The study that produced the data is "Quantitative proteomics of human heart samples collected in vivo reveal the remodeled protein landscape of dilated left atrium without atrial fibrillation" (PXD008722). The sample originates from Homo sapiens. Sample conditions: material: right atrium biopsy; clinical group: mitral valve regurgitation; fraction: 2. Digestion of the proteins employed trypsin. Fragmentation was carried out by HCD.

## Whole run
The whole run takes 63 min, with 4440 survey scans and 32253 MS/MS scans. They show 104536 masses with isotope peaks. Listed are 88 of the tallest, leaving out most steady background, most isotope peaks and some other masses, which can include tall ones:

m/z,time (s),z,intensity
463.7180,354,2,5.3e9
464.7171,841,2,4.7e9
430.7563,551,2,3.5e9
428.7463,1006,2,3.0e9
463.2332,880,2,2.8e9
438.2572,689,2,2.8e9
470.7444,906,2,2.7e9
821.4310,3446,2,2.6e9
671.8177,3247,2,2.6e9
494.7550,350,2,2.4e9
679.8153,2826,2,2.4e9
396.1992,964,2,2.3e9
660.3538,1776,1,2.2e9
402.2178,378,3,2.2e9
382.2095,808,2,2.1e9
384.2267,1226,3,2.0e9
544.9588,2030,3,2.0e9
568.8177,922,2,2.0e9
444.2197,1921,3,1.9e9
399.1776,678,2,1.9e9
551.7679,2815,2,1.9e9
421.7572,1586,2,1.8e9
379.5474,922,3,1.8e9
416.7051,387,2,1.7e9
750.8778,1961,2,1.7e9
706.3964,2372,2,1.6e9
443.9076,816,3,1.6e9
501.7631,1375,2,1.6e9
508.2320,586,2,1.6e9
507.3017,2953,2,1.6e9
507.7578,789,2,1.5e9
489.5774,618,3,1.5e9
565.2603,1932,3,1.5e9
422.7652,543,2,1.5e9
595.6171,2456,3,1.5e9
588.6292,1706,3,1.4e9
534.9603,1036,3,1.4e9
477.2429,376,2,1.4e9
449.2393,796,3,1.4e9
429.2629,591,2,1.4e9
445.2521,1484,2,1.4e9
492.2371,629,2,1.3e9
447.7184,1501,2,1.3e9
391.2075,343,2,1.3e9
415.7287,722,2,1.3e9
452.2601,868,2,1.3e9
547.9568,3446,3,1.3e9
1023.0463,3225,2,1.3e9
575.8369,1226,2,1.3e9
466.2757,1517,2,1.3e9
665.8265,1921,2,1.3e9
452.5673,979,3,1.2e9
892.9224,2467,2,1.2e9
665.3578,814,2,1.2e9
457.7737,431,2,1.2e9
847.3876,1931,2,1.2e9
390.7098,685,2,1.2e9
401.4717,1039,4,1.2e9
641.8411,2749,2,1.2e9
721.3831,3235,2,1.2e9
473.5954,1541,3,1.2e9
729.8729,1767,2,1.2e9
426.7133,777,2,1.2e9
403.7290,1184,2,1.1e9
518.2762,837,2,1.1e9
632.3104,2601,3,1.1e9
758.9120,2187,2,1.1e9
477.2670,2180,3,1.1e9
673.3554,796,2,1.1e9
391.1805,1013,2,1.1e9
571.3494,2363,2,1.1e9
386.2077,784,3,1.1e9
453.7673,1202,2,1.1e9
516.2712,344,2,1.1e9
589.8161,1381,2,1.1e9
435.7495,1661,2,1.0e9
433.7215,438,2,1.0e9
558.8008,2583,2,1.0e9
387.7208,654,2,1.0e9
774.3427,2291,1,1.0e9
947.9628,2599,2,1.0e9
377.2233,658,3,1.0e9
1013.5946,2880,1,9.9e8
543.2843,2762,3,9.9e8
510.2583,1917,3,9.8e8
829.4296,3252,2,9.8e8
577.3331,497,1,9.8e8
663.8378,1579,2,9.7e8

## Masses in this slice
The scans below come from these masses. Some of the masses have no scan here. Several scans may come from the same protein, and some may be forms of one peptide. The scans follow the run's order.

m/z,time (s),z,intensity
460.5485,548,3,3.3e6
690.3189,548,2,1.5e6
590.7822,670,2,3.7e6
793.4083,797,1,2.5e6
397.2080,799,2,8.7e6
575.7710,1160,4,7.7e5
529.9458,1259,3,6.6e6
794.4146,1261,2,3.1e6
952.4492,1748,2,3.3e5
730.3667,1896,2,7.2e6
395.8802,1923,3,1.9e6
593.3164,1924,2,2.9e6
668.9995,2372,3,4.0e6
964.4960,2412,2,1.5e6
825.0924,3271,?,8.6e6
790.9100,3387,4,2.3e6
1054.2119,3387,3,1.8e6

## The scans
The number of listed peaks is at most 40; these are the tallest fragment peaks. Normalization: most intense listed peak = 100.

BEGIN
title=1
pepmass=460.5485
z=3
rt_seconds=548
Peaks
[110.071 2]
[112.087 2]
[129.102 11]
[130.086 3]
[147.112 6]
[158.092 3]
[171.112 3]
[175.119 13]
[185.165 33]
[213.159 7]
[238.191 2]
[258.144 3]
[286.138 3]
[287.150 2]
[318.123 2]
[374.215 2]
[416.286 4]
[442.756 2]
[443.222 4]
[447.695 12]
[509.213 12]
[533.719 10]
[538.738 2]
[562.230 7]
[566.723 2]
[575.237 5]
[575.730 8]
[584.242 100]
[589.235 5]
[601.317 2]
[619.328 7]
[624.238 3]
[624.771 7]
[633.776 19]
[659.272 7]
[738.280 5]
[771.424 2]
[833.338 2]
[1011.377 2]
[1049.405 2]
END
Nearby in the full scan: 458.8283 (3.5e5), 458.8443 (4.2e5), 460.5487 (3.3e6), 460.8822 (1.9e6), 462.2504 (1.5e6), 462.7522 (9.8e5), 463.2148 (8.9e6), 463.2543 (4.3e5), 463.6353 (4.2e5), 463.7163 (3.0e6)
Peak annotations: {"immonium R-NH3": 112.087, "y_1-NH3": 158.092, "y_1": 175.119, "a_2": 185.165, "b_2": 213.159, "int VTG": 258.144, "y_2-NH3": 318.123, "y_7++": 447.695, "y_4": 509.213, "y_9++": 533.719, "y_10-H2O++": 575.237, "y_10-NH3++": 575.730, "y_10++": 584.242, "y_5": 624.238, "y_11-H2O++": 624.771, "y_11++": 633.776, "y_6": 738.280, "y_9-NH3": 1049.405}
Putative peptide: LVTGDRNN[Deamidated]SSC[Carbamidomethyl]R
Match probability: 90%
Not ruled out: LVTGDRN[Deamidated]NSSC[Carbamidomethyl]R (5%)
The site of the modification is ambiguous.

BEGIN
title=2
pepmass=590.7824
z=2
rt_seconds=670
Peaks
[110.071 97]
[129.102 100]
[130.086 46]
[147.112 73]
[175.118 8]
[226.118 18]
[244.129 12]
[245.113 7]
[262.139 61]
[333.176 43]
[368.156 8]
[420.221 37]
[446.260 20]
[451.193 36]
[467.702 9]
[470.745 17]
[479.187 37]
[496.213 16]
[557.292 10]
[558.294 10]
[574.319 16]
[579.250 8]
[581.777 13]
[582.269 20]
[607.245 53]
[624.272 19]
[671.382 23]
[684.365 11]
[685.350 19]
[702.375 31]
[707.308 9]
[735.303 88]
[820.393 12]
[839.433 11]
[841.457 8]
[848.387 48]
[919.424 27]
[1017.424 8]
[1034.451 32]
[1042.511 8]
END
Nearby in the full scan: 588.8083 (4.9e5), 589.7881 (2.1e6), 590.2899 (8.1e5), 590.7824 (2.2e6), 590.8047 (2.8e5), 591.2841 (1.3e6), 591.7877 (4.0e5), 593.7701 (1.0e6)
Peak annotations: {"immonium H": 110.071, "y_1-H2O": 129.102, "y_1-NH3": 130.086, "y_1": 147.112, "y_2-H2O": 244.129, "y_2-NH3": 245.113, "y_2": 262.139, "y_3": 333.176, "b_6++": 368.156, "y_7++": 420.221, "y_4": 446.260, "a_4": 451.193, "y_8++": 470.745, "b_4": 479.187, "int ETHQ": 496.213, "y_5-NH3": 557.292, "y_5": 574.319, "a_5": 579.250, "precursor-H2O++": 581.777, "precursor-NH3++": 582.269, "b_5": 607.245, "y_6-H2O": 684.365, "y_6-NH3": 685.350, "y_6": 702.375, "a_6": 707.308, "b_6": 735.303, "a_7": 820.393, "y_7": 839.433, "b_7": 848.387, "b_8": 919.424, "b_9-NH3": 1017.424, "b_9": 1034.451}
Putative peptide: [Gln->pyro-Glu]-QETHQQLADK
Match probability: 99%
Not ruled out: none close

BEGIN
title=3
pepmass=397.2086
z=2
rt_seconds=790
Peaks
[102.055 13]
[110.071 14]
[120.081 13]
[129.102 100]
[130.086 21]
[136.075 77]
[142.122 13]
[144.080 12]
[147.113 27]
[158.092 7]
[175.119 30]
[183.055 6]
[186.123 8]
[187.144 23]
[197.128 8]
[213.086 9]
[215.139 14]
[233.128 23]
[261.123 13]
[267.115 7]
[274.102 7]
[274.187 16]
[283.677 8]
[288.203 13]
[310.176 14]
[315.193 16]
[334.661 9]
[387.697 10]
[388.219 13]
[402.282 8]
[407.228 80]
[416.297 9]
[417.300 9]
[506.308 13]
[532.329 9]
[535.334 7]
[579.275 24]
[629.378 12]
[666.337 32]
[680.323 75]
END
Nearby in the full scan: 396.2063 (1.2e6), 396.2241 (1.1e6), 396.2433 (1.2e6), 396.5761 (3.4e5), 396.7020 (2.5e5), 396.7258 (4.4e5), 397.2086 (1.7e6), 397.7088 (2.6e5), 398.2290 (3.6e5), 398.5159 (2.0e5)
Peak annotations: {"y_1-H2O": 129.102, "y_1-NH3": 130.086, "immonium Y": 136.075, "y_1": 147.113, "a_2": 187.144, "b_2-H2O": 197.128, "int DP": 213.086, "b_2": 215.139, "int PY-CO": 233.128, "int PY": 261.123, "int TGD": 274.102, "y_2": 310.176, "y_3": 407.228, "y_5": 579.275, "y_6": 680.323}
Putative peptide: ITGDPYK
Match probability: 90%
Not ruled out: none close

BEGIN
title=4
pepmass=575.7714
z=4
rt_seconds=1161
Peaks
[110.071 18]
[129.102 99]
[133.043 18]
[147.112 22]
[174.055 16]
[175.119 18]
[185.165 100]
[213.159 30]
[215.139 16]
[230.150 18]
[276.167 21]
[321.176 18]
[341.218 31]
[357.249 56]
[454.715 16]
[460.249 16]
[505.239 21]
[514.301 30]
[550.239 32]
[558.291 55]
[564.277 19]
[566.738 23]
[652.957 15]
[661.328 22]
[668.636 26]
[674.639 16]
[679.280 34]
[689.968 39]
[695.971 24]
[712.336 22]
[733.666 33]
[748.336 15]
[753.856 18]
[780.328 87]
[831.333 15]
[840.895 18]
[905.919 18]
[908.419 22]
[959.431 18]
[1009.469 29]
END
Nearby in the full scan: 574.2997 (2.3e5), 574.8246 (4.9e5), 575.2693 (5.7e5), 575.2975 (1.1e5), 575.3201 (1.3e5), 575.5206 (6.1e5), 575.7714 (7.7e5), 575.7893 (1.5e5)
Peak annotations: {"immonium C(cam)": 133.043, "y_1": 175.119, "a_2": 185.165, "b_2": 213.159, "int IT": 215.139, "int TK": 230.150, "y_7++": 454.715, "y_8++": 505.239, "y_4": 550.239, "y_16+++": 652.957, "y_5": 679.280, "y_17+++": 695.971, "y_18+++": 733.666, "y_12++": 748.336, "y_6": 780.328, "y_14++": 840.895, "y_7": 908.419, "y_8": 1009.469}
Putative peptide: VLEM[Oxidation]EGKDEEITKTESQC[Carbamidomethyl]R picked at isotope +2
Match probability: 99%
Not ruled out: none close

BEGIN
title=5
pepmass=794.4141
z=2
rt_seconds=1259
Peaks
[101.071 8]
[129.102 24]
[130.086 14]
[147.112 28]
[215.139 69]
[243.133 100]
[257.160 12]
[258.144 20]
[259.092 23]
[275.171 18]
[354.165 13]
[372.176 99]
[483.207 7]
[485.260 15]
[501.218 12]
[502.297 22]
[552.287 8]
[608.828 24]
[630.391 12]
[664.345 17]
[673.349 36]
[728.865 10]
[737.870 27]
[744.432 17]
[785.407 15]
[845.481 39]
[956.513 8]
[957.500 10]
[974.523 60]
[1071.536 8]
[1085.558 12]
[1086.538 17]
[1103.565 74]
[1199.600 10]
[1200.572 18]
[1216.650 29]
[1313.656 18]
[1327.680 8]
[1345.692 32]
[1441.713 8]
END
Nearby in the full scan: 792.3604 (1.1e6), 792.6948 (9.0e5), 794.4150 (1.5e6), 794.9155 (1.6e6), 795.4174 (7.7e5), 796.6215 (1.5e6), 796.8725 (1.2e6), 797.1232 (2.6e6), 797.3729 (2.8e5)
Peak annotations: {"immonium Q": 101.071, "y_1-H2O": 129.102, "y_1-NH3": 130.086, "y_1": 147.112, "a_2": 215.139, "b_2": 243.133, "y_2-H2O": 257.160, "y_2-NH3": 258.144, "int EE": 259.092, "y_2": 275.171, "b_3-H2O": 354.165, "b_3": 372.176, "b_4": 485.260, "int EELE": 501.218, "y_4": 502.297, "y_9++": 552.287, "y_10++": 608.828, "y_5": 630.391, "y_11-H2O++": 664.345, "y_11++": 673.349, "y_12-H2O++": 728.865, "y_12++": 737.870, "y_6": 744.432, "precursor-H2O++": 785.407, "y_7": 845.481, "y_8-H2O": 956.513, "y_8-NH3": 957.500, "y_8": 974.523, "y_9-H2O": 1085.558, "b_9": 1086.538, "y_9": 1103.565, "b_10": 1200.572, "y_10": 1216.650, "b_11": 1313.656, "y_11-H2O": 1327.680, "y_11": 1345.692, "b_12": 1441.713}
Putative peptide: IEELEETNKNLQK
Match probability: 99%
Not ruled out: none close

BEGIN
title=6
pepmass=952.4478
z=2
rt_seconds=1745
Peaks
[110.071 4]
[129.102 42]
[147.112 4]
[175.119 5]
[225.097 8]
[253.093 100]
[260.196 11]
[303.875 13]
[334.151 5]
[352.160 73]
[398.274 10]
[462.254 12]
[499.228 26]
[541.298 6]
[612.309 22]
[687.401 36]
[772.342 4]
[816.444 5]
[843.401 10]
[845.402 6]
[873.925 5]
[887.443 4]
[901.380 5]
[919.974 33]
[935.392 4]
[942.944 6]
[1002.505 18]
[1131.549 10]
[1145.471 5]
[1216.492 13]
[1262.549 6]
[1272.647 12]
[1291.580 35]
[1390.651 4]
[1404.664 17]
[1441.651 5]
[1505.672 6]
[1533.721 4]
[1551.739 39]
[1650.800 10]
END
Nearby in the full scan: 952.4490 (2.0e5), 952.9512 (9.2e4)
Peak annotations: {"immonium H": 110.071, "y_1-H2O": 129.102, "y_1": 147.112, "a_2": 225.097, "b_2": 253.093, "y_2": 260.196, "b_3-H2O": 334.151, "b_3": 352.160, "y_4": 462.254, "b_4": 499.228, "int PKSDL": 541.298, "b_5": 612.309, "y_6": 687.401, "b_6": 772.342, "y_7": 816.444, "b_7": 901.380, "precursor-H2O++": 942.944, "y_9": 1002.505, "y_10": 1131.549, "b_10": 1216.492, "y_11": 1291.580, "y_12": 1404.664, "y_13-H2O": 1533.721, "y_13": 1551.739, "y_14": 1650.800}
Putative peptide: DHVFLC[Carbamidomethyl]EGEEPKSDLK picked at isotope +1
Match probability: 99%
Not ruled out: none close

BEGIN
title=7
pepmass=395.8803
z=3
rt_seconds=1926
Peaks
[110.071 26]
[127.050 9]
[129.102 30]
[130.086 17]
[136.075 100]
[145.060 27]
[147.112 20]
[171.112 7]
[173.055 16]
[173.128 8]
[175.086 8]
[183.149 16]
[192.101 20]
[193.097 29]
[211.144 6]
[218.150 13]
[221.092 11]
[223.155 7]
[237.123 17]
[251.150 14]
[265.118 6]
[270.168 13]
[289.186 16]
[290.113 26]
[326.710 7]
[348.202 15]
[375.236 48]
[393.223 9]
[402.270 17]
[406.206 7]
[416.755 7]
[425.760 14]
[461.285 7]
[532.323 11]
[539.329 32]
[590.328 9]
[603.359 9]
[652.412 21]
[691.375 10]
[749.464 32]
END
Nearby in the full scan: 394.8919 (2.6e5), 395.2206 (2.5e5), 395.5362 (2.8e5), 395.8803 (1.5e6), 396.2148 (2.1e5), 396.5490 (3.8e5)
Peak annotations: {"immonium H": 110.071, "y_1-H2O": 129.102, "y_1-NH3": 130.086, "immonium Y": 136.075, "a_2": 145.060, "y_1": 147.112, "b_2": 173.055, "int PL-CO": 183.149, "int GY-CO": 193.097, "int PL": 211.144, "y_2": 218.150, "int GY": 221.092, "int LH-CO": 223.155, "int YT-CO": 237.123, "int LH": 251.150, "int YT": 265.118, "y_5++": 270.168, "y_3": 289.186, "y_6++": 326.710, "int PLH": 348.202, "y_7++": 375.236, "int HIAA": 393.223, "y_4": 402.270, "y_8-H2O++": 416.755, "y_8++": 425.760, "int PLHI": 461.285, "int PLHIA": 532.323, "y_5": 539.329, "int PLHIAA": 603.359, "y_6": 652.412, "y_7": 749.464}
Putative peptide: N[Deamidated]GYTPLHIAAK
Match probability: 98%
Not ruled out: none close

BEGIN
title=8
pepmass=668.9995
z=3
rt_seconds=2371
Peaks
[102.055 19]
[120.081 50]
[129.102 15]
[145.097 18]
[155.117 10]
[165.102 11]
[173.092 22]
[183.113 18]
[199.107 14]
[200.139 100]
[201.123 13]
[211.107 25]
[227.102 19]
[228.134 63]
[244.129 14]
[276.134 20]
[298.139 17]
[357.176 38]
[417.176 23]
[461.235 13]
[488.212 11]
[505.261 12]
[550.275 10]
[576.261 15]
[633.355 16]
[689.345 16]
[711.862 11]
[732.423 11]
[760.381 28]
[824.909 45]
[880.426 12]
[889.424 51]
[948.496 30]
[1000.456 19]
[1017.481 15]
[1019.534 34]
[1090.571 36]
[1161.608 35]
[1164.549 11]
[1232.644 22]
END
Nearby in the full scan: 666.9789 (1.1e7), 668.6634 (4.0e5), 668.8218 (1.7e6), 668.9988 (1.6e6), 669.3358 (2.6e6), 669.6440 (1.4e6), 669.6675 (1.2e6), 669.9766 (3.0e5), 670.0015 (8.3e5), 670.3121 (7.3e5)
Peak annotations: {"immonium E": 102.055, "y_1-H2O": 129.102, "int EP-CO": 199.107, "a_2": 200.139, "b_2-NH3": 211.107, "int EP": 227.102, "b_2": 228.134, "y_4-H2O++": 244.129, "b_3": 357.176, "int PEW[Trp->Kynurenin]": 417.176, "int PEW[Trp->Kynurenin]A": 488.212, "y_4": 505.261, "y_15+++": 550.275, "y_5": 633.355, "y_13++": 711.862, "y_6": 732.423, "y_15++": 824.909, "y_16-H2O++": 880.426, "y_16++": 889.424, "y_8": 948.496, "y_9": 1019.534, "y_10": 1090.571, "y_11": 1161.608, "y_12": 1232.644}
Putative peptide: NLEPEW[Trp->Kynurenin]AAAASEVKEQTK
Match probability: 90%
Not ruled out: none close

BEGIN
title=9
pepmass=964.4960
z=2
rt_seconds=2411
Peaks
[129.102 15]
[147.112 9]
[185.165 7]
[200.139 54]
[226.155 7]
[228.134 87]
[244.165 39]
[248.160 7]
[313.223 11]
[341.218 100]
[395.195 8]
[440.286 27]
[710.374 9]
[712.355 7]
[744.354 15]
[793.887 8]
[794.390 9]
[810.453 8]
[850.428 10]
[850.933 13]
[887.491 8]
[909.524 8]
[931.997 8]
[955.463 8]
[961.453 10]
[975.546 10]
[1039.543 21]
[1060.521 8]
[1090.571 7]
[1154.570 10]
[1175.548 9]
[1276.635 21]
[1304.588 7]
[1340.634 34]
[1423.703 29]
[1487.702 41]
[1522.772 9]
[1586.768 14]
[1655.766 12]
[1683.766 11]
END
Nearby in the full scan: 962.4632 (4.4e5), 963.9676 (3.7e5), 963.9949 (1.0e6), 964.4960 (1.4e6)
Peak annotations: {"y_1-H2O": 129.102, "y_1": 147.112, "a_2": 200.139, "b_2": 228.134, "y_2": 248.160, "a_3": 313.223, "b_3": 341.218, "y_3": 395.195, "b_4": 440.286, "y_6": 710.374, "y_14-CH4SO++": 712.355, "y_14++": 744.354, "y_15++": 793.887, "y_15++ isotope": 794.390, "y_16++": 850.428, "y_16++ isotope": 850.933, "precursor-CH4SO++": 931.997, "y_10-CH4SO": 975.546, "y_10": 1039.543, "y_11-CH4SO": 1090.571, "y_11": 1154.570, "y_13-CH4SO": 1276.635, "y_13": 1340.634, "y_14-CH4SO": 1423.703, "y_14": 1487.702, "y_15-CH4SO": 1522.772, "y_15": 1586.768}
Putative peptide: NILVFGEDGSGKTTLM[Oxidation]TK picked at isotope +1
Match probability: 99%
Not ruled out: none close

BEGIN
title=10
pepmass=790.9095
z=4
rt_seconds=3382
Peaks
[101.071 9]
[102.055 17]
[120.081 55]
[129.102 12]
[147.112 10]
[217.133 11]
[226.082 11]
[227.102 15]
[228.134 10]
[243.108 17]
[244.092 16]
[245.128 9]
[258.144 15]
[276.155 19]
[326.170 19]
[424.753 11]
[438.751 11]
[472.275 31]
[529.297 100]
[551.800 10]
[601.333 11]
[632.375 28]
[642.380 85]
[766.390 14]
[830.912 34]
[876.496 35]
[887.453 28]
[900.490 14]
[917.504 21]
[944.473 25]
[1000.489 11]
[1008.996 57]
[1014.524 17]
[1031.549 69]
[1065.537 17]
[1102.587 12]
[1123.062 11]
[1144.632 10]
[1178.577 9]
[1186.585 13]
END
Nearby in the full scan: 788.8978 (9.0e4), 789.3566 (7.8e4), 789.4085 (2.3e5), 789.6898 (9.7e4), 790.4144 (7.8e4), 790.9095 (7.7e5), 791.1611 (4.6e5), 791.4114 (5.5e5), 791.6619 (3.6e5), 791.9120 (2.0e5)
Peak annotations: {"immonium Q": 101.071, "immonium E": 102.055, "immonium F": 120.081, "b_2++": 129.102, "y_1": 147.112, "int FP-CO": 217.133, "int PE": 227.102, "int LN": 228.134, "int NQ": 243.108, "int QD": 244.092, "int FP": 245.128, "y_2-H2O": 258.144, "y_2": 276.155, "int PEV": 326.170, "b_7++": 438.751, "y_4": 472.275, "y_5": 529.297, "b_9++": 551.800, "b_10++": 601.333, "b_5": 632.375, "y_6": 642.380, "b_13++": 766.390, "b_14++": 830.912, "b_7": 876.496, "b_15++": 887.453, "y_8": 917.504, "b_16++": 944.473, "b_17-NH3++": 1000.489, "b_17++": 1008.996, "y_9-NH3": 1014.524, "y_9": 1031.549, "b_18++": 1065.537, "b_9": 1102.587, "y_10": 1144.632, "b_20++": 1186.585}
Putative peptide: KKEVFPFPEVSQDELNEINQFLGPVEK
Match probability: 99%
Not ruled out: none close

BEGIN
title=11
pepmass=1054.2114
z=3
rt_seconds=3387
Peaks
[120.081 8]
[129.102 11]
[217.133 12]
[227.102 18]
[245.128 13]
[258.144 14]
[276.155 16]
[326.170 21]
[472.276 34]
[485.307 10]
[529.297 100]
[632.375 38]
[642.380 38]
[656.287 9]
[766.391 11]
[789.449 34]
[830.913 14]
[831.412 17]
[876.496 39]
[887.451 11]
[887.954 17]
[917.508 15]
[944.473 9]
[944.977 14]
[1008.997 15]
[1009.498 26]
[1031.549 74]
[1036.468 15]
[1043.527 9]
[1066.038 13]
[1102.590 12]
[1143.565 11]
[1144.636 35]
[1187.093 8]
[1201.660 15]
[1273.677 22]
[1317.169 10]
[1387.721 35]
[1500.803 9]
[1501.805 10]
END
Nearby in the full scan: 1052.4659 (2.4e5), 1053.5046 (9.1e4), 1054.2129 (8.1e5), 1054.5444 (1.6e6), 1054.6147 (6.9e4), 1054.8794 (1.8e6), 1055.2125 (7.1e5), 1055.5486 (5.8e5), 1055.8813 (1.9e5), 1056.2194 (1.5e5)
The same neutral mass as scan 10, in a different charge state and at about the same time. Recurring here: that scan's b_17++, y_2, y_4, y_5, y_6, y_8, y_9 and y_10.
Peak annotations: {"immonium F": 120.081, "b_2++": 129.102, "int FP-CO": 217.133, "int PE": 227.102, "int FP": 245.128, "y_2-H2O": 258.144, "y_2": 276.155, "int PEV": 326.170, "y_4": 472.276, "b_4": 485.307, "y_5": 529.297, "b_5": 632.375, "y_6": 642.380, "int PEVSQD": 656.287, "b_13++": 766.391, "y_7": 789.449, "b_14++": 830.913, "b_14++ isotope": 831.412, "b_7": 876.496, "b_15++": 887.451, "b_15++ isotope": 887.954, "y_8": 917.508, "b_16++": 944.473, "b_16++ isotope": 944.977, "b_17++": 1008.997, "b_17++ isotope": 1009.498, "y_9": 1031.549, "b_9": 1102.590, "y_10": 1144.636, "b_10": 1201.660, "y_11": 1273.677, "y_12": 1387.721, "y_13": 1500.803, "y_13 isotope": 1501.805}
Putative peptide: KKEVFPFPEVSQDELNEINQFLGPVEK
Match probability: 99%
Not ruled out: none close

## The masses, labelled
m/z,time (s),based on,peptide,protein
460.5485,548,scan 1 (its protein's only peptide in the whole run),LVTGDRNN[Deamidated]SSC[Carbamidomethyl]R (site uncertain),GJA1 (rests on one peptide)
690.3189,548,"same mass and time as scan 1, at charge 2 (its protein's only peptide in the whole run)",LVTGDRNN[Deamidated]SSC[Carbamidomethyl]R (site uncertain),GJA1 (rests on one peptide)
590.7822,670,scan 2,[Gln->pyro-Glu]-QETHQQLADK,MRPS5
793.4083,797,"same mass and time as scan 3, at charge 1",ITGDPYK,FUBP1
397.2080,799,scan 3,ITGDPYK,FUBP1
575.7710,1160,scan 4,VLEM[Oxidation]EGKDEEITKTESQC[Carbamidomethyl]R picked at isotope +2,FILIP1
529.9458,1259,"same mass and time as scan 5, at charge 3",IEELEETNKNLQK,FILIP1
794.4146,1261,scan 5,IEELEETNKNLQK,FILIP1
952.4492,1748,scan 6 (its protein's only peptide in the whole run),DHVFLC[Carbamidomethyl]EGEEPKSDLK picked at isotope +1,JPT2 (rests on one peptide)
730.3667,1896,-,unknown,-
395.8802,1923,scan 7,N[Deamidated]GYTPLHIAAK,ANK3 (or a close relative)
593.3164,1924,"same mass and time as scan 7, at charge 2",N[Deamidated]GYTPLHIAAK,ANK3 (or a close relative)
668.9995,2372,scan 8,NLEPEW[Trp->Kynurenin]AAAASEVKEQTK,PDIA6
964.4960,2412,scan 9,NILVFGEDGSGKTTLM[Oxidation]TK picked at isotope +1,DYNC1LI2
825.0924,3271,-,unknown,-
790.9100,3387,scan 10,KKEVFPFPEVSQDELNEINQFLGPVEK,ACAD9
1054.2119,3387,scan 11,KKEVFPFPEVSQDELNEINQFLGPVEK,ACAD9

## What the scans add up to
- Scans 4 and 5: 2 peptides of Filamin-A-interacting protein 1 (FILIP1, Q7Z7B0). These scans cover residues 342-354 and 387-405 of its 1213 residues.